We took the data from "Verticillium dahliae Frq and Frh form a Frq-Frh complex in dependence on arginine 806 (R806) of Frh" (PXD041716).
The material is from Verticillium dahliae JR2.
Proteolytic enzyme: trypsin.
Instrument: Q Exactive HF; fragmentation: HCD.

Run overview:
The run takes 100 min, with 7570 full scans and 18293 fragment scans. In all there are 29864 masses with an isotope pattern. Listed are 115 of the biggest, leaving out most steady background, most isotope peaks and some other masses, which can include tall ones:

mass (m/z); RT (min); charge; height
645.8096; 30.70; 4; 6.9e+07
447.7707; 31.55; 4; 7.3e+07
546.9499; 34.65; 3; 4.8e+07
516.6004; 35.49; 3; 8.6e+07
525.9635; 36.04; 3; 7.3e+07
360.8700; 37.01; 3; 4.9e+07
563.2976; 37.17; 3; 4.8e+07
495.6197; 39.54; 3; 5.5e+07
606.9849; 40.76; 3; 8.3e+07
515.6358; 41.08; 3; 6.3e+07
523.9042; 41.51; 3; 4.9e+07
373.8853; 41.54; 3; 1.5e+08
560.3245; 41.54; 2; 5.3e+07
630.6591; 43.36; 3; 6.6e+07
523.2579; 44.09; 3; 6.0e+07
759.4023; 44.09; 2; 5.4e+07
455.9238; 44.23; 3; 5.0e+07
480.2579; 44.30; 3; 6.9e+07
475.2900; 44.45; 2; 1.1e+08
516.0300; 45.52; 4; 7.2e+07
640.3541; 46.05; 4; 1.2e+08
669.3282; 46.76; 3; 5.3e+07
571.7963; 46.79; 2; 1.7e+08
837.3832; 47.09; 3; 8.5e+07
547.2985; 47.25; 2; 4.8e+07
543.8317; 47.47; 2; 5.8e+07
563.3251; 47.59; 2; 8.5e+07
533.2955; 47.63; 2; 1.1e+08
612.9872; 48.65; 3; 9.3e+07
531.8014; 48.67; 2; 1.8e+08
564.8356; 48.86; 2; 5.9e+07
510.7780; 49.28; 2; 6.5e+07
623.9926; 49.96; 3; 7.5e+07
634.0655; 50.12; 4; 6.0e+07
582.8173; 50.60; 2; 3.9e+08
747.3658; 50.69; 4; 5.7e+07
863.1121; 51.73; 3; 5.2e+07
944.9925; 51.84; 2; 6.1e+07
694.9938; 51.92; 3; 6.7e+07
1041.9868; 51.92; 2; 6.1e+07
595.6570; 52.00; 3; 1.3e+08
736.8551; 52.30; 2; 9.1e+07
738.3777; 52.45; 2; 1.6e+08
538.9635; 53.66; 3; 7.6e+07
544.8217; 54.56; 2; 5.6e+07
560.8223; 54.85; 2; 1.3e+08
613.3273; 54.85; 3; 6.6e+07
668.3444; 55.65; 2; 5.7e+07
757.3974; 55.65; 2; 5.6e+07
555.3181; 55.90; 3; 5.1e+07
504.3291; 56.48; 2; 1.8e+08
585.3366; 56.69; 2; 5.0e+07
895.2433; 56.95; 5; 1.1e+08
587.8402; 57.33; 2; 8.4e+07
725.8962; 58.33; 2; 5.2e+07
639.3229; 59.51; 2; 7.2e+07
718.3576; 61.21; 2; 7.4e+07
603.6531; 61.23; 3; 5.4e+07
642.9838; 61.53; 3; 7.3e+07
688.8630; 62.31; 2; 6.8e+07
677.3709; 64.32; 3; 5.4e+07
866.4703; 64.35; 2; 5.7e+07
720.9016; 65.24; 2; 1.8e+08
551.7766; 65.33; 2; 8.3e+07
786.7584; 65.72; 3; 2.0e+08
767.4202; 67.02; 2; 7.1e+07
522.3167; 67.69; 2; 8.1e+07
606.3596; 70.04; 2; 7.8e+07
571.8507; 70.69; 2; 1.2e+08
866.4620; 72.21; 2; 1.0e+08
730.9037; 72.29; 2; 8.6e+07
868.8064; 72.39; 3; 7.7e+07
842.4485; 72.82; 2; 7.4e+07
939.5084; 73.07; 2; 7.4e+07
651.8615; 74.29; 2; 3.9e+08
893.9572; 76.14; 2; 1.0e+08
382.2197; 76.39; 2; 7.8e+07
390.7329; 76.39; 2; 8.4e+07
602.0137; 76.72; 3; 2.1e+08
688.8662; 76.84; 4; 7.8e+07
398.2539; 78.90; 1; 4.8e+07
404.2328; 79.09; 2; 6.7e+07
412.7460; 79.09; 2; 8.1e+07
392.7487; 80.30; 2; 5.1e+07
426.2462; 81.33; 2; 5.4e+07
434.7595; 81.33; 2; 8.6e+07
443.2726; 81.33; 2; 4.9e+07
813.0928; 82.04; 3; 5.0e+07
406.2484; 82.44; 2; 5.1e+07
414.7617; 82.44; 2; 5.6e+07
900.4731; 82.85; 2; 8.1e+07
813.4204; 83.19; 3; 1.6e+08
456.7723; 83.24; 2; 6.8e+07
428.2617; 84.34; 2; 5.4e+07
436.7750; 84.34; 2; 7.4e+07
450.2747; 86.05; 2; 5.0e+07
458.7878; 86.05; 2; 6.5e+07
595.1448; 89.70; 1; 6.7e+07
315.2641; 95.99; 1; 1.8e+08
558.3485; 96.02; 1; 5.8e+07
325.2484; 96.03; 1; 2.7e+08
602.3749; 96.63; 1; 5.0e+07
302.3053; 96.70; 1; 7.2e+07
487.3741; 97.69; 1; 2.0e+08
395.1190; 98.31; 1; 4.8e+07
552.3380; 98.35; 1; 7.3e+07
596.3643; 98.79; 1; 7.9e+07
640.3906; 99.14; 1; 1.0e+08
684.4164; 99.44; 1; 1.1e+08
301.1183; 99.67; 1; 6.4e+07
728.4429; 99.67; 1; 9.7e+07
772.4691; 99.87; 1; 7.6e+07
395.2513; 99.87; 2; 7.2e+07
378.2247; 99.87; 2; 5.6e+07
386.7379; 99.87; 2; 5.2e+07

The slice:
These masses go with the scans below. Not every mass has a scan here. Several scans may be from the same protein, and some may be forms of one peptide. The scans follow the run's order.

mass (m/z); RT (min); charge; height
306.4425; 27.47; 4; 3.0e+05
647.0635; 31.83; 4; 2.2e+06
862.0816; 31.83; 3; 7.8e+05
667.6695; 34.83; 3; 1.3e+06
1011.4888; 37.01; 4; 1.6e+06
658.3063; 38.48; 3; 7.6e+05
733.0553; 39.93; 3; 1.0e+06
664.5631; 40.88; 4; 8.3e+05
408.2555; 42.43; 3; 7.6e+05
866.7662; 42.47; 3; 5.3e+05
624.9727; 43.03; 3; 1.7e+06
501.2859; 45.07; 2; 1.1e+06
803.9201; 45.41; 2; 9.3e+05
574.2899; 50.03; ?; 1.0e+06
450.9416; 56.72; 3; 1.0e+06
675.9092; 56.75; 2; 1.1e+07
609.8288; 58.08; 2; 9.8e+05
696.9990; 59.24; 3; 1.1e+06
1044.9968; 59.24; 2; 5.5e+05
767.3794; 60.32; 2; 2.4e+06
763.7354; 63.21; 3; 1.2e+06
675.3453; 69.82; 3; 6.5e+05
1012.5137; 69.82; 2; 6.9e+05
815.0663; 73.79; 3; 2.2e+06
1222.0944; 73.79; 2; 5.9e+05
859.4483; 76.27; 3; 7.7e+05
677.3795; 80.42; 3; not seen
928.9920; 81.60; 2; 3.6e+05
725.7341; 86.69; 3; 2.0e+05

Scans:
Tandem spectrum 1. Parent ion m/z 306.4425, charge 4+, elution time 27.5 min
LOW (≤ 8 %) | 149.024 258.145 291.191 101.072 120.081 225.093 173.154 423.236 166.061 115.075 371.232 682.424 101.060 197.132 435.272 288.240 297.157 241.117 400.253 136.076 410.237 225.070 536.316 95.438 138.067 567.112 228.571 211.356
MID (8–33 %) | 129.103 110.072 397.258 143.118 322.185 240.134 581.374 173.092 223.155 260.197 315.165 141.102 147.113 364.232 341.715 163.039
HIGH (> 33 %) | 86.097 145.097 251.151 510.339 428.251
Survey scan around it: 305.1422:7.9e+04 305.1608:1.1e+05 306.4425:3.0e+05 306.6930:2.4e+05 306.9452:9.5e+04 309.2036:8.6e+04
Candidates, best first:
1) KELGITALHIK - 99%
Protein: 40S ribosomal protein S14 (BJF96_g1594, A0A2J8EM92)
Matched peaks: 86.097 -> imm(L/I), 110.072 -> imm(H), 129.103 -> y1-H2O, 145.097 -> TA-CO internal, 147.113 -> y1, 173.092 -> TA internal, 223.155 -> LH-CO internal, 240.134 -> b2-H2O, 241.117 -> b2-NH3, 251.151 -> LH internal, 258.145 -> b2, 260.197 -> y2, 291.191 -> y5++, 322.185 -> ALH internal, 341.715 -> y6++, 364.232 -> LHI internal, 371.232 -> b3, 397.258 -> y3, 400.253 -> a4, 410.237 -> b4-H2O, 423.236 -> TALH internal, 428.251 -> b4, 435.272 -> ALHI internal, 510.339 -> y4, 581.374 -> y5, 682.424 -> y6

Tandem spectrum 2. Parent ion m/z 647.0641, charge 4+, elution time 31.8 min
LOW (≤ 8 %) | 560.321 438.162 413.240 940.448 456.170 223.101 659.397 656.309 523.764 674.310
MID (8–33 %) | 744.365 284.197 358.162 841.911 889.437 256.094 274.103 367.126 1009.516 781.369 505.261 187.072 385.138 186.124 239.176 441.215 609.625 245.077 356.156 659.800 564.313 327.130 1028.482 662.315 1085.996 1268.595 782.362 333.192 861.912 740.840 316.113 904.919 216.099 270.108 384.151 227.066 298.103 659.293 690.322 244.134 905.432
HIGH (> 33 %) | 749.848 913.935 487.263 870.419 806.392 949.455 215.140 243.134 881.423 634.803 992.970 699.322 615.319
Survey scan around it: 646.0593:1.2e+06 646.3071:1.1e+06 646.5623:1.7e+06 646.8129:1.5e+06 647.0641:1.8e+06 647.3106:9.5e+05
Candidates, best first:
1) GLLEDASASGALTEGSDKHEQPASGR at M+2 - 99%
Protein: Uncharacterized protein (BJF96_g2289, A0A2J8DP22)
Matched peaks: 187.072 -> DA internal, 215.140 -> LT internal, 216.099 -> ASG internal, 227.066 -> ED-H2O internal, 243.134 -> LE internal, 244.134 -> y5++, 245.077 -> ED internal, 256.094 -> DAS-H2O internal, 274.103 -> DAS internal, 284.197 -> b3, 298.103 -> EDA-H2O internal, 316.113 -> EDA internal, 358.162 -> LED internal, 413.240 -> b4, 441.215 -> y8++, 487.263 -> y5, 505.261 -> y9++, 609.625 -> y18+++, 615.319 -> y6, 634.803 -> y12++, 662.315 -> y20+++, 690.322 -> y13-H2O++, 699.322 -> y13++, 740.840 -> y14-H2O++, 744.365 -> y7, 749.848 -> y14++, 806.392 -> y15++, 841.911 -> y16++, 861.912 -> y17-NH3++, 870.419 -> y17++, 881.423 -> y8, 904.919 -> y18-H2O++, 905.432 -> y18-NH3++, 913.935 -> y18++, 940.448 -> y19-H2O++, 949.455 -> y19++, 992.970 -> y20++, 1009.516 -> y9, 1028.482 -> y21++, 1085.996 -> y22++, 1268.595 -> y12

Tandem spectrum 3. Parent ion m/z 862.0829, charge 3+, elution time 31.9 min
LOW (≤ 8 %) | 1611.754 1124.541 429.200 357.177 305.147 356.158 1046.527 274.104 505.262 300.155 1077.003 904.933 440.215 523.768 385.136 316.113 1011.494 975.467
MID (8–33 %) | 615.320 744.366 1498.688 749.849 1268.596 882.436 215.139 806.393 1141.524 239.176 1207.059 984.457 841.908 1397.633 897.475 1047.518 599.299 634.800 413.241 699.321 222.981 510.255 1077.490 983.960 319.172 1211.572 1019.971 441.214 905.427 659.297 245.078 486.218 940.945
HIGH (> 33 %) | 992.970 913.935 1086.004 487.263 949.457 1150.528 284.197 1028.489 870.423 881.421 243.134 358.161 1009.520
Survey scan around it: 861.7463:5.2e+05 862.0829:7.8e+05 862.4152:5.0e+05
Candidates, best first:
1) GLLEDASASGALTEGSDKHEQPASGR at M+1 - 99%
Protein: Uncharacterized protein (BJF96_g2289, A0A2J8DP22)
Matched peaks: 215.139 -> LT internal, 243.134 -> LE internal, 245.078 -> ED internal, 274.104 -> DAS internal, 284.197 -> b3, 316.113 -> EDA internal, 319.172 -> y3, 358.161 -> LED internal, 413.241 -> b4, 429.200 -> LEDA internal, 441.214 -> y8++, 487.263 -> y5, 505.262 -> y9++, 510.255 -> b5-H2O, 599.299 -> b6, 615.320 -> y6, 634.800 -> y12++, 699.321 -> y13++, 744.366 -> y7, 749.849 -> y14++, 806.393 -> y15++, 841.908 -> y16++, 870.423 -> y17++, 881.421 -> y8, 904.933 -> y18-H2O++, 905.427 -> y18-NH3++, 913.935 -> y18++, 940.945 -> y19-NH3++, 949.457 -> y19++, 983.960 -> y20-H2O++, 984.457 -> y20-NH3++, 992.970 -> y20++, 1009.520 -> y9, 1019.971 -> y21-NH3++, 1028.489 -> y21++, 1077.003 -> y22-H2O++, 1077.490 -> y22-NH3++, 1086.004 -> y22++, 1124.541 -> y10, 1141.524 -> y23-H2O++, 1150.528 -> y23++, 1207.059 -> y24++, 1211.572 -> y11, 1268.596 -> y12, 1397.633 -> y13, 1498.688 -> y14, 1611.754 -> y15

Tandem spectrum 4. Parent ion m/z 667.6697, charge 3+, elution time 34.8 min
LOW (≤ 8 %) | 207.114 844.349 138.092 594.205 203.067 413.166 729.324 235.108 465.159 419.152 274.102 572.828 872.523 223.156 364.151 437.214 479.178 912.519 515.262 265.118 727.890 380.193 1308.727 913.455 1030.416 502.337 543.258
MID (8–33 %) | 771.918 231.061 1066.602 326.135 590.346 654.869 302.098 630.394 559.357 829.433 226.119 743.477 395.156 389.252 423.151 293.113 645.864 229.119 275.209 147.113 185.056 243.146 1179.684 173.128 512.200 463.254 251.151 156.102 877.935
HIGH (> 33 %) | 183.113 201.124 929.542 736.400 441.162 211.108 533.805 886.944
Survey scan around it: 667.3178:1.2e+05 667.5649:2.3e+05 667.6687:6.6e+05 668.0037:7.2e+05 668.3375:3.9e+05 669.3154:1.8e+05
Candidates, best first:
1) EVDDAYELHGELAGLNKK - 99%
Protein: Uncharacterized protein (BJF96_g2289, A0A2J8DP22)
Matched peaks: 147.113 -> y1, 201.124 -> a2, 203.067 -> DD-CO internal, 207.114 -> AY-CO internal, 211.108 -> b2-H2O, 223.156 -> LH-CO internal, 229.119 -> b2, 231.061 -> DD internal, 235.108 -> AY internal, 243.146 -> NK internal, 251.151 -> LH internal, 265.118 -> YE-CO internal, 275.209 -> y2, 293.113 -> YE internal, 302.098 -> DDA internal, 326.135 -> b3-H2O, 364.151 -> AYE internal, 380.193 -> ELH internal, 389.252 -> y3, 437.214 -> ELHG internal, 441.162 -> b4-H2O, 465.159 -> DDAY internal, 479.178 -> DAYE internal, 502.337 -> y4, 512.200 -> b5-H2O, 533.805 -> y10++, 543.258 -> YELH internal, 559.357 -> y5, 590.346 -> y11++, 630.394 -> y6, 645.864 -> y12-H2O++, 654.869 -> y12++, 727.890 -> y13-NH3++, 736.400 -> y13++, 743.477 -> y7, 771.918 -> y14++, 829.433 -> y15++, 872.523 -> y8, 877.935 -> y16-H2O++, 886.944 -> y16++, 912.519 -> y9-NH3, 929.542 -> y9, 1066.602 -> y10, 1179.684 -> y11, 1308.727 -> y12

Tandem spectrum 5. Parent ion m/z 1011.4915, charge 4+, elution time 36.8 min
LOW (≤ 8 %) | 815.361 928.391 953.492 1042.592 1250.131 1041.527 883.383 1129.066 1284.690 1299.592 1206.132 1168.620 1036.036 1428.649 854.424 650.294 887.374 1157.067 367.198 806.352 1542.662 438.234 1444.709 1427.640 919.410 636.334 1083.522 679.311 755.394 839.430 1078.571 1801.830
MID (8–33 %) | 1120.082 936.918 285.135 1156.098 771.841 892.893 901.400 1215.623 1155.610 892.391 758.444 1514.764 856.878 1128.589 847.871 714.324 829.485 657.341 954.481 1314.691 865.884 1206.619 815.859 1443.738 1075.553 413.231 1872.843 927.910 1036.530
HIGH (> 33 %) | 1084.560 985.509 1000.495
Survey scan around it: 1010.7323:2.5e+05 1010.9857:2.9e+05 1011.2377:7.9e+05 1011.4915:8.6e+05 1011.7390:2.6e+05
Candidates, best first:
1) FHKPTVEDETDGADSTAAPTPASTVAEVSKPAAEEASTPK at M+3 - 99%
Protein: Uncharacterized protein (BJF96_g2289, A0A2J8DP22)
Matched peaks: 285.135 -> b2, 367.198 -> APTP internal, 413.231 -> b3, 650.294 -> b11++, 657.341 -> y20+++, 714.324 -> b13++, 771.841 -> b14++, 806.352 -> b15-H2O++, 815.361 -> b15++, 815.859 -> b15++ iso1, 839.430 -> b7, 856.878 -> b16-H2O++, 865.884 -> b16++, 892.391 -> b17-H2O++, 892.893 -> b17-NH3++, 901.400 -> b17++, 927.910 -> b18-H2O++, 928.391 -> b18-NH3++, 936.918 -> b18++, 954.481 -> b8, 985.509 -> y20++, 1000.495 -> y10, 1036.036 -> y21++, 1036.530 -> y21++ iso1, 1075.553 -> y22-H2O++, 1083.522 -> b9, 1084.560 -> y22++, 1120.082 -> y23++, 1128.589 -> y11, 1155.610 -> y24++, 1206.132 -> y25++, 1215.623 -> y12, 1299.592 -> b11, 1314.691 -> y13, 1427.640 -> b13, 1428.649 -> b13 iso1, 1443.738 -> y14, 1514.764 -> y15, 1542.662 -> b14, 1872.843 -> b18

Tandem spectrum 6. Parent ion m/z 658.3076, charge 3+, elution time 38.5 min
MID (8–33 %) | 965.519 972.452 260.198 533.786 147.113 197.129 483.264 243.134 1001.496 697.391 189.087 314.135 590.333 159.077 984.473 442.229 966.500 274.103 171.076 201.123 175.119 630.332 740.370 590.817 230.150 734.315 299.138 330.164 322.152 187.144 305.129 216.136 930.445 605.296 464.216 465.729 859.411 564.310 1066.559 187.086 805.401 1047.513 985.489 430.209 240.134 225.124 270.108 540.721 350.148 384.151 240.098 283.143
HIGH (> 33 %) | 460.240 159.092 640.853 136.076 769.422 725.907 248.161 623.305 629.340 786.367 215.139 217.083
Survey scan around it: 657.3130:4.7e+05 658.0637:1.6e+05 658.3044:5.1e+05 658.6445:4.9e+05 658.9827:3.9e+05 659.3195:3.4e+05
Candidates, best first:
1) TGDTKLENAAWYYPDTK - 90%
Protein: DUF427 domain-containing protein (BJF96_g3489, A0A2J8C8K4)
Matched peaks: 136.076 -> imm(Y), 147.113 -> y1, 159.077 -> b2, 159.092 -> imm(W), 189.087 -> DT-CO internal, 215.139 -> LE-CO internal, 217.083 -> DT internal, 225.124 -> LE-H2O internal, 230.150 -> y2-H2O, 243.134 -> LE internal, 248.161 -> y2, 274.103 -> b3, 314.135 -> PDT internal, 322.152 -> WY-CO internal, 350.148 -> WY internal, 430.209 -> b8++, 442.229 -> y4-H2O, 460.240 -> y4, 465.729 -> b9++, 605.296 -> y5-H2O, 623.305 -> y5, 786.367 -> y6, 859.411 -> b8, 930.445 -> b9, 972.452 -> y7, 984.473 -> b10-NH3, 1001.496 -> b10

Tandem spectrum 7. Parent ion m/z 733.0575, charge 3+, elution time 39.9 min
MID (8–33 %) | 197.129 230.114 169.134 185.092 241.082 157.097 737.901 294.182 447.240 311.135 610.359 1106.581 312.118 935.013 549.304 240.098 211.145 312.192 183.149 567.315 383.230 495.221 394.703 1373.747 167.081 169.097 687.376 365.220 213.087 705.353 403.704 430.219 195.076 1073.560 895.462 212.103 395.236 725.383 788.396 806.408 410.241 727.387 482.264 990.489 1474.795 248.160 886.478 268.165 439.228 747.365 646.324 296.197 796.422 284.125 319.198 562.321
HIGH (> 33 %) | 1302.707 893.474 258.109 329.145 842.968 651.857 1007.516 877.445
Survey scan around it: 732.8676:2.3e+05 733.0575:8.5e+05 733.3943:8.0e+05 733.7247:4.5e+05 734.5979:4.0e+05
Candidates, best first:
1) QEAPSPLTAPVVNPADKYATK - 99%
Protein: NADH:ubiquinone oxidoreductase 30kDa subunit domain-containing protein (BJF96_g9443, A0A2J8D4S2)
Matched peaks: 157.097 -> PS-CO internal, 167.081 -> PS-H2O internal, 169.097 -> AP internal, 169.134 -> PV-CO internal, 183.149 -> PL-CO internal, 185.092 -> PS internal, 197.129 -> PV internal, 211.145 -> PL internal, 212.103 -> NP internal, 230.114 -> a2, 240.098 -> b2-H2O, 241.082 -> b2-NH3, 248.160 -> y2, 258.109 -> b2, 268.165 -> APV internal, 284.125 -> PAD internal, 294.182 -> PLT-H2O internal, 296.197 -> PVV internal, 311.135 -> b3-H2O, 312.118 -> b3-NH3, 312.192 -> PLT internal, 319.198 -> y3, 329.145 -> b3, 383.230 -> PLTA internal, 410.241 -> PVVN internal, 447.240 -> y8++, 482.264 -> y4, 495.221 -> b5-H2O, 567.315 -> PSPLTA internal, 610.359 -> y5, 646.324 -> PADKYA internal, 651.857 -> y12++, 687.376 -> y13++, 705.353 -> b7-H2O, 725.383 -> y6, 727.387 -> parent-NH3+++, 737.901 -> y14++, 796.422 -> y7, 806.408 -> b8-H2O, 842.968 -> y16++, 877.445 -> b9-H2O, 886.478 -> y17++, 893.474 -> y8, 895.462 -> b9, 935.013 -> y18++, 990.489 -> y9-NH3, 1007.516 -> y9, 1073.560 -> b11-H2O, 1106.581 -> y10, 1302.707 -> y12, 1373.747 -> y13, 1474.795 -> y14

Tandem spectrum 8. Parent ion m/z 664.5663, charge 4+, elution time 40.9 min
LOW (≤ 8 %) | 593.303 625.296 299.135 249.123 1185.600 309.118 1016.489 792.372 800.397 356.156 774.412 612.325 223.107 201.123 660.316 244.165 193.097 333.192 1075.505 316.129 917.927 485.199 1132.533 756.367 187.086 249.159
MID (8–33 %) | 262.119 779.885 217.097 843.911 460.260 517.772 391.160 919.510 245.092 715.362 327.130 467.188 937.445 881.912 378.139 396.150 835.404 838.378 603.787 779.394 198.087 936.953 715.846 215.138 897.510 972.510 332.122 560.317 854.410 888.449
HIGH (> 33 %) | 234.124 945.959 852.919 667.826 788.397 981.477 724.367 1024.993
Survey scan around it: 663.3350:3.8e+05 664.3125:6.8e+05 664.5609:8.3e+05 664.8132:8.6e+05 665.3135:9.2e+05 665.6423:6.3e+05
Candidates, best first:
1) NFEGGTSAWEQIGAGDDRRPESFK at M+1 - 99%
Protein: NADH:ubiquinone oxidoreductase 30kDa subunit domain-containing protein (BJF96_g9443, A0A2J8D4S2)
Matched peaks: 234.124 -> a2, 245.092 -> b2-NH3, 262.119 -> b2, 316.129 -> WE internal, 391.160 -> b3, 460.260 -> y7++, 517.772 -> y8++, 667.826 -> y12++, 715.362 -> y13-H2O++, 724.367 -> y13++, 779.394 -> y14-H2O++, 779.885 -> y14-NH3++, 788.397 -> y14++, 843.911 -> y15-H2O++, 852.919 -> y15++, 919.510 -> y7, 936.953 -> y16-H2O++, 937.445 -> y16-NH3++, 945.959 -> y16++, 981.477 -> y17++, 1016.489 -> y18-NH3++, 1024.993 -> y18++, 1132.533 -> y21++

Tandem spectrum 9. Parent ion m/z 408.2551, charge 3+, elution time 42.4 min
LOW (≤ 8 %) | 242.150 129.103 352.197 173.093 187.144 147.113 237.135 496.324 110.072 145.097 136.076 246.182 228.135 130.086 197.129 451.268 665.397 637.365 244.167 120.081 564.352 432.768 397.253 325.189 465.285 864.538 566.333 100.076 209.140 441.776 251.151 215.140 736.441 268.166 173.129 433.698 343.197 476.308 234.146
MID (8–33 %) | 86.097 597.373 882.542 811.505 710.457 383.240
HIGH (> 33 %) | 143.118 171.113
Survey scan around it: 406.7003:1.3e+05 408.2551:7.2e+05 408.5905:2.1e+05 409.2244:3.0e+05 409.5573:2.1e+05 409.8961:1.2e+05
Candidates, best first:
1) AVGLATLTLHVK - 99%
Protein: LCCL domain-containing protein (BJF96_g4694, A0A2J8E8P6)
Matched peaks: 86.097 -> imm(L/I), 110.072 -> imm(H), 129.103 -> y1-H2O, 130.086 -> y1-NH3, 143.118 -> a2, 145.097 -> AT-CO internal, 147.113 -> y1, 171.113 -> b2, 173.093 -> AT internal, 187.144 -> TL-CO internal, 197.129 -> TL-H2O internal, 209.140 -> HV-CO internal, 215.140 -> TL internal, 228.135 -> b3, 237.135 -> HV internal, 242.150 -> GLA internal, 246.182 -> y2, 251.151 -> LH internal, 343.197 -> GLAT internal, 352.197 -> TLH internal, 383.240 -> y3, 397.253 -> y7-H2O++, 432.768 -> y8-H2O++, 441.776 -> y8++, 451.268 -> TLHV internal, 465.285 -> LTLH internal, 496.324 -> y4, 597.373 -> y5, 710.457 -> y6, 811.505 -> y7, 864.538 -> y8-H2O, 882.542 -> y8

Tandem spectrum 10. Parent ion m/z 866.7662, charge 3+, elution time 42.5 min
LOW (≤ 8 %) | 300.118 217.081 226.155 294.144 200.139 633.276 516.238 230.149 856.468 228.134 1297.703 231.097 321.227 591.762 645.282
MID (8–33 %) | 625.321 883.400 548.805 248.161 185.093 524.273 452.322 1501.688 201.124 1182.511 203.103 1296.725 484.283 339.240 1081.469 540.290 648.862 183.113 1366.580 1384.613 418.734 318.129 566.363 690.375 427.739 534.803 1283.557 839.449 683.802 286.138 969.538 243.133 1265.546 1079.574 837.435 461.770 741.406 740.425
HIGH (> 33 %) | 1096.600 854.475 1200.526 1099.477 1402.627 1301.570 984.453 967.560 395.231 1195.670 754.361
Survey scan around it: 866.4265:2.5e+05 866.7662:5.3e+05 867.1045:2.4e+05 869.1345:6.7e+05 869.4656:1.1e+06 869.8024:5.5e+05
Candidates, best first:
1) KPIINSSNIEVTTTDTEETEFTK at M+1 - 99%
Protein: Uncharacterized protein (VDGE_03781, A0A444RUM5)
Matched peaks: 183.113 -> VT-H2O internal, 185.093 -> TT-H2O internal, 200.139 -> IN-CO internal, 201.124 -> VT internal, 203.103 -> TT internal, 217.081 -> TD internal, 226.155 -> b2, 228.134 -> IN internal, 230.149 -> y2-H2O, 231.097 -> TE internal, 243.133 -> IE internal, 248.161 -> y2, 300.118 -> TTD-H2O internal, 318.129 -> TTD internal, 321.227 -> b3-H2O, 339.240 -> b3, 395.231 -> y3, 418.734 -> b8-H2O++, 427.739 -> b8++, 452.322 -> b4, 484.283 -> b9++, 524.273 -> y4, 540.290 -> b10-NH3++, 548.805 -> b10++, 566.363 -> b5, 591.762 -> y10-H2O++, 625.321 -> y5, 648.862 -> b12++, 690.375 -> b13-H2O++, 740.425 -> b7, 741.406 -> b14-NH3++, 754.361 -> y6, 837.435 -> b8-NH3, 854.475 -> b8, 883.400 -> y7, 967.560 -> b9, 984.453 -> y8, 1079.574 -> b10-NH3, 1081.469 -> y9-H2O, 1096.600 -> b10, 1099.477 -> y9, 1182.511 -> y10-H2O, 1195.670 -> b11, 1200.526 -> y10, 1283.557 -> y11-H2O, 1296.725 -> b12, 1301.570 -> y11, 1384.613 -> y12-H2O, 1402.627 -> y12, 1501.688 -> y13

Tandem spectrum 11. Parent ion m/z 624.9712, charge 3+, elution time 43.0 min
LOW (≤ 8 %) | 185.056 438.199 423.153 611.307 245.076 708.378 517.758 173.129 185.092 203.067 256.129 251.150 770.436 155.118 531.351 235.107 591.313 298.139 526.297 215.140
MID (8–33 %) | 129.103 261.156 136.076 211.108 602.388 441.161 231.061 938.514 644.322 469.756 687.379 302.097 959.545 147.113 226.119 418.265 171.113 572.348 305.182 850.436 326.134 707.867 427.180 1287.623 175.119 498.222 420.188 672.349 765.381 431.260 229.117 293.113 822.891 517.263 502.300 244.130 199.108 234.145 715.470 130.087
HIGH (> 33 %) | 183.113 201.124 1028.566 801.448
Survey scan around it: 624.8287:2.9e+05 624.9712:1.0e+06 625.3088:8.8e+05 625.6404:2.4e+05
Compared with scan 4, this peptide measures about 128.10 Da lighter. Recurring here: that scan's b2 and y1. Shifted by that mass: scan 4's y3 to 261.156 (y2 here), y5 to 431.260 (y4 here), y6 to 502.300 (y5 here), y9 to 801.448 (y8 here), y10 to 938.514 (y9 here).
Candidates, best first:
1) EVDDAYELHGELAGLNK - 99%
Protein: Uncharacterized protein (BJF96_g2289, A0A2J8DP22)
Matched peaks: 129.103 -> y1-H2O, 130.087 -> y1-NH3, 136.076 -> imm(Y), 147.113 -> y1, 201.124 -> a2, 211.108 -> b2-H2O, 229.117 -> b2, 244.130 -> y2-NH3, 261.156 -> y2, 302.097 -> DDA internal, 326.134 -> b3-H2O, 431.260 -> y4, 441.161 -> b4-H2O, 469.756 -> y9++, 502.300 -> y5, 526.297 -> y10++, 672.349 -> y12++, 707.867 -> y13++, 765.381 -> y14++, 801.448 -> y8, 822.891 -> y15++, 938.514 -> y9

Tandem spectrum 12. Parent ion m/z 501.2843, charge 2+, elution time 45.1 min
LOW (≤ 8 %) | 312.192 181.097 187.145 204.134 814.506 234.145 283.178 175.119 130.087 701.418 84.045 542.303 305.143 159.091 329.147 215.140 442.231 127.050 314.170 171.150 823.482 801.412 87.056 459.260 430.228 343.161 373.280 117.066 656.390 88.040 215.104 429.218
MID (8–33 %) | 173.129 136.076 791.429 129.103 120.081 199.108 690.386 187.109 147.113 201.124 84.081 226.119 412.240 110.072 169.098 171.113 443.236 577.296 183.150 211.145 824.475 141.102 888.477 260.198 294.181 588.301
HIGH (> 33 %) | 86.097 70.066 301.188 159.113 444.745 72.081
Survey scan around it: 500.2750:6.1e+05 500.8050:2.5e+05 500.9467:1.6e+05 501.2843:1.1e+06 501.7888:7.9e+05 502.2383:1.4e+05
Candidates, best first:
1) IPTLFEPGK - 99%
Protein: Signal recognition particle SEC65 subunit (BJF96_g402, A0AA45ARP3)
Matched peaks: 70.066 -> imm(P), 84.045 -> imm(E-H2O), 84.081 -> imm(K-NH3), 86.097 -> imm(L/I), 120.081 -> imm(F), 129.103 -> y1-H2O, 130.087 -> y1-NH3, 147.113 -> y1, 171.113 -> PT-CO internal, 181.097 -> PT-H2O internal, 183.150 -> a2, 187.109 -> y2-NH3, 187.145 -> TL-CO internal, 199.108 -> PT internal, 204.134 -> y2, 211.145 -> b2, 215.140 -> TL internal, 283.178 -> y3-H2O, 294.181 -> b3-H2O, 301.188 -> y3, 312.192 -> b3, 430.228 -> y4, 444.745 -> y8++, 459.260 -> PTLF internal, 577.296 -> y5, 588.301 -> PTLFE internal, 690.386 -> y6, 791.429 -> y7, 888.477 -> y8

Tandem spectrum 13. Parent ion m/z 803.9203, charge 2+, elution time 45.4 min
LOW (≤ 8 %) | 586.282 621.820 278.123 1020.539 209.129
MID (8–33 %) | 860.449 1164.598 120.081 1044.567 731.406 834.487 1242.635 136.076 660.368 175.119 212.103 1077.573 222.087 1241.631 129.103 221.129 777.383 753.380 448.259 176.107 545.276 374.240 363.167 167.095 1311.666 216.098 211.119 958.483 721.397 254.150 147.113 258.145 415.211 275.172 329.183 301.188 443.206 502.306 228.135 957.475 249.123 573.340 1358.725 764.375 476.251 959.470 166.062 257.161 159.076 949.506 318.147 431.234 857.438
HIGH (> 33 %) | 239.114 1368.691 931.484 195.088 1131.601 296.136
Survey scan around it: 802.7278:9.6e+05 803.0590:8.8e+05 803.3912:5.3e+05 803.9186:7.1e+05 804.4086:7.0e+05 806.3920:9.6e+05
Candidates, best first:
1) FTGGLSLAEASAQVQK - 90%
Protein: protein disulfide-isomerase (BJF96_g1461, A0A2J8E3Y0)
Matched peaks: 120.081 -> imm(F), 129.103 -> y1-H2O, 147.113 -> y1, 216.098 -> TGG internal, 221.129 -> a2, 228.135 -> GGL internal, 249.123 -> b2, 257.161 -> y2-H2O, 258.145 -> y2-NH3, 275.172 -> y2, 329.183 -> TGGL internal, 363.167 -> b4, 374.240 -> y3, 448.259 -> a5, 476.251 -> b5, 545.276 -> b6-H2O, 573.340 -> y5, 660.368 -> y6, 731.406 -> y7, 860.449 -> y8, 931.484 -> y9, 1044.567 -> y10, 1131.601 -> y11, 1358.725 -> y14

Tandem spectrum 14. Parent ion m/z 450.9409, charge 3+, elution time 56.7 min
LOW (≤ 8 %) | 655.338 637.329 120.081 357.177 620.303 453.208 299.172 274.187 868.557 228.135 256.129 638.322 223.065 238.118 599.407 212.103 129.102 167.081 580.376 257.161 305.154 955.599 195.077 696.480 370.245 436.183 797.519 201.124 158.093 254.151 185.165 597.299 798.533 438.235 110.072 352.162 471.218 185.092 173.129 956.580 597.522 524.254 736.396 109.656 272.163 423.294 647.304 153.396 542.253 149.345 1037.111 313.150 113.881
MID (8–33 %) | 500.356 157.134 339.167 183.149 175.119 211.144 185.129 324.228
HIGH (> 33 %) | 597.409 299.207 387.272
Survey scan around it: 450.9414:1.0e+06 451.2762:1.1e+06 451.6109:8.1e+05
Candidates, best first:
1) ALNPSATVPLLVR - 99%
Protein: Maleylacetoacetate isomerase (BJF96_g5659, A0A2J8C1H7)
Matched peaks: 157.134 -> a2, 158.093 -> y1-NH3, 167.081 -> PS-H2O internal, 173.129 -> TV-CO internal, 175.119 -> y1, 183.149 -> PL-CO internal, 185.092 -> PS internal, 185.129 -> b2, 201.124 -> TV internal, 211.144 -> PL internal, 212.103 -> NP internal, 228.135 -> LN internal, 238.118 -> PSA-H2O internal, 254.151 -> ATV-H2O internal, 256.129 -> PSA internal, 257.161 -> y2-NH3, 272.163 -> ATV internal, 274.187 -> y2, 299.172 -> b3, 299.207 -> y5++, 324.228 -> PLL internal, 357.177 -> PSAT internal, 370.245 -> y3-NH3, 387.272 -> y3, 423.294 -> VPLL internal, 500.356 -> y4, 580.376 -> y5-NH3, 597.409 -> y5, 637.329 -> b7-H2O, 638.322 -> b7-NH3, 655.338 -> b7, 696.480 -> y6, 736.396 -> b8-H2O, 797.519 -> y7, 868.557 -> y8, 955.599 -> y9

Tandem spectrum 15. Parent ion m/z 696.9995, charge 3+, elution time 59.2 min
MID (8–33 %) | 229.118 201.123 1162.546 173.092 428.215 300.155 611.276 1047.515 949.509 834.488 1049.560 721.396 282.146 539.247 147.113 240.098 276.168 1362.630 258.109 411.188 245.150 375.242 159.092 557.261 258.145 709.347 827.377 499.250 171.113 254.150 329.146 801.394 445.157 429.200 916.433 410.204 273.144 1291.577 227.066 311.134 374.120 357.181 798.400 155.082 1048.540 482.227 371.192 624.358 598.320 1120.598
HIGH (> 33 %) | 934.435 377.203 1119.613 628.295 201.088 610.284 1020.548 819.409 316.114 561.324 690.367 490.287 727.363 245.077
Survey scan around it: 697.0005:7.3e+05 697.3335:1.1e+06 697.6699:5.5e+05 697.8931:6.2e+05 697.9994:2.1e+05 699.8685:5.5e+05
Candidates, best first:
1) EAVEQAVAEDLDEEALTEK - 99%
Protein: DUF833 domain-containing protein (BJF96_g6656, A0A2J8DFW4)
Matched peaks: 147.113 -> y1, 171.113 -> AV internal, 173.092 -> a2, 201.088 -> b2, 201.123 -> VE-CO internal, 227.066 -> ED-H2O internal, 229.118 -> VE internal, 240.098 -> EQ-H2O internal, 245.077 -> ED internal, 258.109 -> EQ internal, 258.145 -> y2-H2O, 282.146 -> b3-H2O, 300.155 -> b3, 311.134 -> EQA-H2O internal, 316.114 -> AED internal, 329.146 -> EQA internal, 371.192 -> AVAE internal, 374.120 -> DEE internal, 377.203 -> y3, 410.204 -> y7++, 411.188 -> b4-H2O, 428.215 -> AVEQ internal, 429.200 -> b4, 445.157 -> DEEA internal, 490.287 -> y4, 539.247 -> b5-H2O, 557.261 -> b5, 561.324 -> y5, 610.284 -> b6-H2O, 628.295 -> b6, 690.367 -> y6, 709.347 -> b7-H2O, 727.363 -> b7, 798.400 -> b8, 801.394 -> y7-H2O, 819.409 -> y7, 916.433 -> y8-H2O, 934.435 -> y8, 1047.515 -> y9, 1162.546 -> y10, 1362.630 -> y12

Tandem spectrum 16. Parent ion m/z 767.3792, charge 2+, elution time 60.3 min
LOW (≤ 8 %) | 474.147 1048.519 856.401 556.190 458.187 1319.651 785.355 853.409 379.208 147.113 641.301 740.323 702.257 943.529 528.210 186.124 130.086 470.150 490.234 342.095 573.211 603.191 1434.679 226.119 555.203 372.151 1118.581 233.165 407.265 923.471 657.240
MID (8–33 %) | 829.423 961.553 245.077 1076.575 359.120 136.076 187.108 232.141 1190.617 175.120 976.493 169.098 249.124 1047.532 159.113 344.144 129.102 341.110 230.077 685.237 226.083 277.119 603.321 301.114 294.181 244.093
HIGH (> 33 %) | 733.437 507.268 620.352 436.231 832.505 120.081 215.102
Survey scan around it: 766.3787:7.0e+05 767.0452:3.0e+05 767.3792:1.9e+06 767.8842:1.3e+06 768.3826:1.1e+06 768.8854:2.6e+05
Candidates, best first:
1) SVNDAAFPELWER - 90%
Protein: Uncharacterized protein (VDGE_03781, A0A444RUM5)
Matched peaks: 120.081 -> imm(F), 159.113 -> a2, 169.098 -> b2-H2O, 175.120 -> y1, 187.108 -> b2, 490.234 -> y3, 603.321 -> y4, 785.355 -> b8-NH3, 829.423 -> y6, 976.493 -> y7, 1047.532 -> y8, 1118.581 -> y9

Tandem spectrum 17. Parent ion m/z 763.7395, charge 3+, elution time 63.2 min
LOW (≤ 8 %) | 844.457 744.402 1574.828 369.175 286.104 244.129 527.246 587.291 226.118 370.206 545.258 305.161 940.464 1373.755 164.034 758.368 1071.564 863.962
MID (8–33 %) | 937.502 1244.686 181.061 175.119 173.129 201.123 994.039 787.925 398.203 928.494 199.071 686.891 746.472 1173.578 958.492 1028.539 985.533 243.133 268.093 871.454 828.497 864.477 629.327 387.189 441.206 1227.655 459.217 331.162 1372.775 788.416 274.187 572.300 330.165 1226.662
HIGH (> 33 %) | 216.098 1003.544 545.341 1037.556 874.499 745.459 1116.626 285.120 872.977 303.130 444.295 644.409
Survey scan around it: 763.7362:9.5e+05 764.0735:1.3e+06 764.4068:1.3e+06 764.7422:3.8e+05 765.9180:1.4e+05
Candidates, best first:
1) SQSLEGLSDKQIEETVTGLVR - 99%
Protein: Ribosomal protein/NADH dehydrogenase domain-containing protein (VDGE_02511, A0A444RUC0)
Matched peaks: 173.129 -> SL-CO internal, 175.119 -> y1, 199.071 -> b2-NH3, 201.123 -> SL internal, 216.098 -> b2, 243.133 -> LE internal, 244.129 -> DK internal, 274.187 -> y2, 285.120 -> b3-H2O, 286.104 -> b3-NH3, 303.130 -> b3, 330.165 -> SLE internal, 331.162 -> SDK internal, 387.189 -> SLEG internal, 398.203 -> b4-H2O, 444.295 -> y4, 459.217 -> SDKQ internal, 527.246 -> b5-H2O, 545.258 -> b5, 545.341 -> y5, 587.291 -> b11++, 644.409 -> y6, 686.891 -> y12++, 744.402 -> y13++, 745.459 -> y7, 787.925 -> y14++, 844.457 -> y15++, 863.962 -> y16-H2O++, 872.977 -> y16++, 874.499 -> y8, 928.494 -> y17-H2O++, 937.502 -> y17++, 985.533 -> y9-H2O, 994.039 -> y18++, 1003.544 -> y9, 1037.556 -> y19++, 1116.626 -> y10, 1173.578 -> b11, 1226.662 -> y11-H2O, 1227.655 -> y11-NH3, 1244.686 -> y11, 1372.775 -> y12, 1574.828 -> y14

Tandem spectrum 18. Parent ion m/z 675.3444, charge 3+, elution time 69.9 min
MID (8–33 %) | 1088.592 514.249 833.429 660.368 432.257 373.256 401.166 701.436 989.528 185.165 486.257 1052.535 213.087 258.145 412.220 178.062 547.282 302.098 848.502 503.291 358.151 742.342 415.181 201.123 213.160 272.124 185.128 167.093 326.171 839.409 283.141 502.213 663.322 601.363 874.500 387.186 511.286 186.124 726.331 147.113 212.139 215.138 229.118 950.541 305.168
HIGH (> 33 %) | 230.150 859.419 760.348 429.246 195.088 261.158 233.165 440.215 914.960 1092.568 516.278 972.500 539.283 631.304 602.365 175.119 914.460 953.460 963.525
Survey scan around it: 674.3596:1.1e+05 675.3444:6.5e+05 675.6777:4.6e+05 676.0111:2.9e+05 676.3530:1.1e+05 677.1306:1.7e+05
Candidates, best first:
1) VGDEIPDLNVLVEDSPANK - 99%
Protein: Thioredoxin domain-containing protein (BJF96_g6968, A0A2J8BYL0)
Matched peaks: 147.113 -> y1, 261.158 -> y2, 272.124 -> b3, 283.141 -> PAN internal, 302.098 -> GDE internal, 326.171 -> IPD internal, 401.166 -> b4, 412.220 -> y4-NH3, 415.181 -> GDEI internal, 429.246 -> y4, 440.215 -> PDLN internal, 486.257 -> a5, 514.249 -> b5, 516.278 -> y5, 539.283 -> PDLNV internal, 631.304 -> y6, 726.331 -> b7, 742.342 -> y7-H2O, 760.348 -> y7, 839.409 -> b8, 859.419 -> y8, 953.460 -> b9, 972.500 -> y9, 1052.535 -> b10

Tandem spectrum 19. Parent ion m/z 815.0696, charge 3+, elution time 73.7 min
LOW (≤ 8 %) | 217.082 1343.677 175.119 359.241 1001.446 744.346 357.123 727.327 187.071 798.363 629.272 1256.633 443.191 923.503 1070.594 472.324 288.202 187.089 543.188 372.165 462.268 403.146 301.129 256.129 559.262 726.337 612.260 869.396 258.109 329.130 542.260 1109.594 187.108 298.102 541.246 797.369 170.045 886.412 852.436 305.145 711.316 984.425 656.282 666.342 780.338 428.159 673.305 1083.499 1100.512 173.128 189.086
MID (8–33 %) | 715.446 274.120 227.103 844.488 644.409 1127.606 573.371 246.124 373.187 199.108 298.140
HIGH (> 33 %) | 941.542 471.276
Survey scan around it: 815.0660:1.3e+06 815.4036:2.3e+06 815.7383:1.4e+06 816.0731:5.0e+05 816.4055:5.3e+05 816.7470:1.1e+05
Candidates, best first:
1) SWVWNAAADVSEGEPEAATLAIR - 99%
Protein: RanBD1 domain-containing protein (VDGE_09691, A0A444S7I3)
Matched peaks: 175.119 -> y1, 187.071 -> AD internal, 187.108 -> VS internal, 189.086 -> SE-CO internal, 199.108 -> EP-CO internal, 217.082 -> SE internal, 227.103 -> EP internal, 246.124 -> a2, 258.109 -> AAD internal, 274.120 -> b2, 288.202 -> y2, 298.140 -> PEA internal, 301.129 -> WN internal, 359.241 -> y3, 372.165 -> WNA internal, 373.187 -> b3, 403.146 -> SEGE internal, 462.268 -> y9-H2O++, 471.276 -> y9++, 472.324 -> y4, 559.262 -> b4, 573.371 -> y5, 644.409 -> y6, 656.282 -> b5-NH3, 673.305 -> b5, 715.446 -> y7, 726.337 -> b6-H2O, 727.327 -> b6-NH3, 744.346 -> b6, 797.369 -> b7-H2O, 798.363 -> b7-NH3, 844.488 -> y8, 869.396 -> b8-NH3, 886.412 -> b8, 941.542 -> y9, 984.425 -> b9-NH3, 1001.446 -> b9, 1070.594 -> y10, 1083.499 -> b10-NH3, 1100.512 -> b10, 1109.594 -> y11-H2O, 1127.606 -> y11, 1256.633 -> y12, 1343.677 -> y13

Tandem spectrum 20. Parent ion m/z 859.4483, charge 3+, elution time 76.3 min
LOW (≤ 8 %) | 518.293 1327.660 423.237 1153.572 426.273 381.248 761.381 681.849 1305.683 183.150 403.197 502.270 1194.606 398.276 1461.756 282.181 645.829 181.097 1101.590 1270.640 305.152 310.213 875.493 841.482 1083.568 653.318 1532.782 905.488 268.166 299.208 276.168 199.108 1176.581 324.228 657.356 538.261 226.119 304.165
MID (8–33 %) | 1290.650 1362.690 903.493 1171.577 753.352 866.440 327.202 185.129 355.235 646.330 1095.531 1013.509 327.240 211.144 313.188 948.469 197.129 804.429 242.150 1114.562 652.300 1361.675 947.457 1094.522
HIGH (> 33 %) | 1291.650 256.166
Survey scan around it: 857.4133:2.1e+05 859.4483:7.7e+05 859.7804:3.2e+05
Candidates, best first:
1) KISEAAGFVPTFGVGTFLTNDFTR at M+1 - 99%
Protein: Nicotinate phosphoribosyltransferase (BJF96_g704, A0A2J8E2Z5)
Matched peaks: 276.168 -> y2, 304.165 -> GFV internal, 403.197 -> PTFG internal, 423.237 -> y3, 538.261 -> y4, 652.300 -> y5, 657.356 -> b7, 753.352 -> y6, 804.429 -> b8, 866.440 -> y7, 875.493 -> a9, 903.493 -> b9, 1013.509 -> y8, 1083.568 -> b11-H2O, 1101.590 -> b11, 1114.562 -> y9, 1153.572 -> y10-H2O, 1171.577 -> y10, 1270.640 -> y11, 1305.683 -> b13, 1327.660 -> y12, 1461.756 -> b15

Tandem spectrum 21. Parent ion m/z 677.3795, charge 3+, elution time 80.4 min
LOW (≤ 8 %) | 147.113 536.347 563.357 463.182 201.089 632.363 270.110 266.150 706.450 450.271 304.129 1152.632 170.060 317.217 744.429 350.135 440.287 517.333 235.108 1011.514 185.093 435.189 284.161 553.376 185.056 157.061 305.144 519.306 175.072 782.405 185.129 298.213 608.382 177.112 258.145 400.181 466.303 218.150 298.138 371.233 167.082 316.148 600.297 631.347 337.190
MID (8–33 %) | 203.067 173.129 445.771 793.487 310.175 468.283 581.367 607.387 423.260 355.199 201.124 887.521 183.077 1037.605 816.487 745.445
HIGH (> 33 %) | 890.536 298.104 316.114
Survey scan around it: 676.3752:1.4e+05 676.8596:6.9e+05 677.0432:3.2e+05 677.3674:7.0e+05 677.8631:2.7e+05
Candidates, best first:
1) TVGGGLDVTAGTIAALDSIVAK at M+1 - 99%
Protein: protein disulfide-isomerase (BJF96_g1461, A0A2J8E3Y0)
Matched peaks: 147.113 -> y1, 173.129 -> a2, 201.124 -> b2, 218.150 -> y2, 258.145 -> b3, 317.217 -> y3, 517.333 -> y5, 600.297 -> b7, 632.363 -> y6, 745.445 -> y7, 782.405 -> b9-H2O, 816.487 -> y8, 887.521 -> y9, 1011.514 -> b12-H2O

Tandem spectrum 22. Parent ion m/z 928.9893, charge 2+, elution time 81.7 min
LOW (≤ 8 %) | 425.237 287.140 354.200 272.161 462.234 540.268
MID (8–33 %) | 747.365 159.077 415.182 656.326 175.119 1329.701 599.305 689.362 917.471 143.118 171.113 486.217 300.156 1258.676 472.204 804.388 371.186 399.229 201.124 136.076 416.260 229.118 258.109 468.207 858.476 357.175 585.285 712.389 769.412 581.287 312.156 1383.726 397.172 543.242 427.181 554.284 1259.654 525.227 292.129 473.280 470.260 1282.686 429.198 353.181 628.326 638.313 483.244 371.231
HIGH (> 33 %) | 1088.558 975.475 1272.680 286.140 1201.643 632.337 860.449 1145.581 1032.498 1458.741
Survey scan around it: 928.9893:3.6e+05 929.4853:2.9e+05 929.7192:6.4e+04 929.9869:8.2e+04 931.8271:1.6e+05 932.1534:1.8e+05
Candidates, best first:
1) GIDLE(+57.02)ALLDLDSEQLR - 75%
2) another sequence or form - 25%
Protein: 40S ribosomal protein S15 (BJF96_g7752, A0A2J8ES41), if the peptide is right
Matched peaks: 143.118 -> a2, 171.113 -> b2, 175.119 -> y1, 201.124 -> ID-CO internal, 229.118 -> ID internal, 258.109 -> E(+57.02)A internal, 272.161 -> LE(+57.02)-CO internal, 286.140 -> b3, 300.156 -> LE(+57.02) internal, 397.172 -> DLE(+57.02)-H2O internal, 415.182 -> DLE(+57.02) internal, 416.260 -> y3, 486.217 -> DLE(+57.02)A internal, 585.285 -> b5, 628.326 -> y11-NH3++, 632.337 -> y5, 638.313 -> b6-H2O, 656.326 -> b6, 747.365 -> y6, 769.412 -> b7, 860.449 -> y7, 975.475 -> y8, 1088.558 -> y9, 1201.643 -> y10, 1272.680 -> y11, 1458.741 -> y12

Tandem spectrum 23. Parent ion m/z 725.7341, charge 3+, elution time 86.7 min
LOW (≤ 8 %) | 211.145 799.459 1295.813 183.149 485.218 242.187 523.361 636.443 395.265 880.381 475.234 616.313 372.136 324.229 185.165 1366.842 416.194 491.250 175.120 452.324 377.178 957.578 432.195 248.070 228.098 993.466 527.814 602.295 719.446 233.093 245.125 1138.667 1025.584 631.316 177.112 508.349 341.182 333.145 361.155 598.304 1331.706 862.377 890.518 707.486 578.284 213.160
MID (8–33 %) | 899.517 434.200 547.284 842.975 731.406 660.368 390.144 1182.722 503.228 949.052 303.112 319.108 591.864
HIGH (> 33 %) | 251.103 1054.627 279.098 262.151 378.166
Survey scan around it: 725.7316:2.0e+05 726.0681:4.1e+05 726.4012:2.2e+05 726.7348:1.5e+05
Candidates, best first:
1) DYVLSC(+57.02)AALKPLLALLGDSR - 99%
Protein: Importin subunit alpha (BJF96_g5895, A0A2J8C101)
Matched peaks: 175.120 -> y1, 183.149 -> PL-CO internal, 185.165 -> VL-CO internal, 211.145 -> PL internal, 213.160 -> VL internal, 242.187 -> LK internal, 245.125 -> y2-NH3, 248.070 -> SC(+57.02) internal, 251.103 -> a2, 262.151 -> y2, 279.098 -> b2, 303.112 -> C(+57.02)AA internal, 319.108 -> SC(+57.02)A internal, 324.229 -> PLL internal, 361.155 -> LSC(+57.02) internal, 377.178 -> y3, 378.166 -> b3, 390.144 -> SC(+57.02)AA internal, 395.265 -> PLLA internal, 416.194 -> y4-H2O, 432.195 -> LSC(+57.02)A internal, 434.200 -> y4, 452.324 -> LKPL internal, 491.250 -> b4, 508.349 -> PLLAL internal, 527.814 -> y10++, 547.284 -> y5, 578.284 -> b5, 591.864 -> y11++, 660.368 -> y6, 719.446 -> y14++, 731.406 -> y7, 799.459 -> y15++, 842.975 -> y16++, 862.377 -> b8-H2O, 880.381 -> b8, 890.518 -> y17-H2O++, 899.517 -> y17++, 949.052 -> y18++, 957.578 -> y9, 993.466 -> b9, 1054.627 -> y10, 1182.722 -> y11, 1295.813 -> y12, 1331.706 -> b12, 1366.842 -> y13

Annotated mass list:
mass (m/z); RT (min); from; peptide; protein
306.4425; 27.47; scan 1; KELGITALHIK; 40S ribosomal protein S14 (A0A2J8EM92)
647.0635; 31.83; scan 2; GLLEDASASGALTEGSDKHEQPASGR at M+2; Uncharacterized protein (A0A2J8DP22)
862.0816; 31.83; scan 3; GLLEDASASGALTEGSDKHEQPASGR at M+1; Uncharacterized protein (A0A2J8DP22)
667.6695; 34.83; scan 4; EVDDAYELHGELAGLNKK; Uncharacterized protein (A0A2J8DP22)
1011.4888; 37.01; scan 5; FHKPTVEDETDGADSTAAPTPASTVAEVSKPAAEEASTPK at M+3; Uncharacterized protein (A0A2J8DP22)
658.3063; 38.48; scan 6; TGDTKLENAAWYYPDTK; DUF427 domain-containing protein (A0A2J8C8K4)
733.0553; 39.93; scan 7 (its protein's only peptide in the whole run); QEAPSPLTAPVVNPADKYATK; NADH:ubiquinone oxidoreductase 30kDa subunit domain-containing protein (A0A2J8D4S2) (rests on one peptide)
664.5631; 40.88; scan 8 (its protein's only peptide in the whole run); NFEGGTSAWEQIGAGDDRRPESFK at M+1; NADH:ubiquinone oxidoreductase 30kDa subunit domain-containing protein (A0A2J8D4S2) (rests on one peptide)
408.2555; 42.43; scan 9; AVGLATLTLHVK; LCCL domain-containing protein (A0A2J8E8P6)
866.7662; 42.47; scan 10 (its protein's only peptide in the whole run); KPIINSSNIEVTTTDTEETEFTK at M+1; Uncharacterized protein (A0A444RUM5) (rests on one peptide)
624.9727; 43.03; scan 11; EVDDAYELHGELAGLNK; Uncharacterized protein (A0A2J8DP22)
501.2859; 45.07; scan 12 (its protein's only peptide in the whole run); IPTLFEPGK; Signal recognition particle SEC65 subunit (A0AA45ARP3) (rests on one peptide)
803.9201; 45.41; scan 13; FTGGLSLAEASAQVQK; protein disulfide-isomerase (A0A2J8E3Y0)
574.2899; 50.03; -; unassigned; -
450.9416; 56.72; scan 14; ALNPSATVPLLVR; Maleylacetoacetate isomerase (A0A2J8C1H7)
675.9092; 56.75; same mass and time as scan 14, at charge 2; ALNPSATVPLLVR; Maleylacetoacetate isomerase (A0A2J8C1H7)
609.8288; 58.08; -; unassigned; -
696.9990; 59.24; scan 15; EAVEQAVAEDLDEEALTEK; DUF833 domain-containing protein (A0A2J8DFW4)
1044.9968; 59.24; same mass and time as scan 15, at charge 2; EAVEQAVAEDLDEEALTEK; DUF833 domain-containing protein (A0A2J8DFW4)
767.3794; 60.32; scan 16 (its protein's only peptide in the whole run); SVNDAAFPELWER; Uncharacterized protein (A0A444RUM5) (rests on one peptide)
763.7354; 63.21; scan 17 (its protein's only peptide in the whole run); SQSLEGLSDKQIEETVTGLVR; Ribosomal protein/NADH dehydrogenase domain-containing protein (A0A444RUC0) (rests on one peptide)
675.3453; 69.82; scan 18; VGDEIPDLNVLVEDSPANK; Thioredoxin domain-containing protein (A0A2J8BYL0)
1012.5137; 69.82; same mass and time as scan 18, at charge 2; VGDEIPDLNVLVEDSPANK; Thioredoxin domain-containing protein (A0A2J8BYL0)
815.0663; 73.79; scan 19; SWVWNAAADVSEGEPEAATLAIR; RanBD1 domain-containing protein (A0A444S7I3)
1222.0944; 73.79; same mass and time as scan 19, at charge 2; SWVWNAAADVSEGEPEAATLAIR; RanBD1 domain-containing protein (A0A444S7I3)
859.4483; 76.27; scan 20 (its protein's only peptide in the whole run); KISEAAGFVPTFGVGTFLTNDFTR at M+1; Nicotinate phosphoribosyltransferase (A0A2J8E2Z5) (rests on one peptide)
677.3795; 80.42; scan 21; TVGGGLDVTAGTIAALDSIVAK at M+1; protein disulfide-isomerase (A0A2J8E3Y0)
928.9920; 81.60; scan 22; GIDLE(+57.02)ALLDLDSEQLR (uncertain); 40S ribosomal protein S15 (A0A2J8ES41), if the peptide is right
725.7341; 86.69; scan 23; DYVLSC(+57.02)AALKPLLALLGDSR; Importin subunit alpha (A0A2J8C101)

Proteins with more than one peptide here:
- Scans 2, 3, 4, 5 and 11: 4 peptides of Uncharacterized protein (BJF96_g2289, A0A2J8DP22). These scans cover residues 54-71, 101-126 and 131-170 of its 232 residues.
- Scans 7 and 8: 2 peptides of NADH:ubiquinone oxidoreductase 30kDa subunit domain-containing protein (BJF96_g9443, A0A2J8D4S2). These scans cover residues 52-72 and 249-272 of its 284 residues.
- Scans 10 and 16: 2 peptides of Uncharacterized protein (VDGE_03781, A0A444RUM5). These scans cover residues 327-339 and 441-463 of its 702 residues.
- Scans 13 and 21: 2 peptides of protein disulfide-isomerase (BJF96_g1461, A0A2J8E3Y0). These scans cover residues 255-292 of its 372 residues.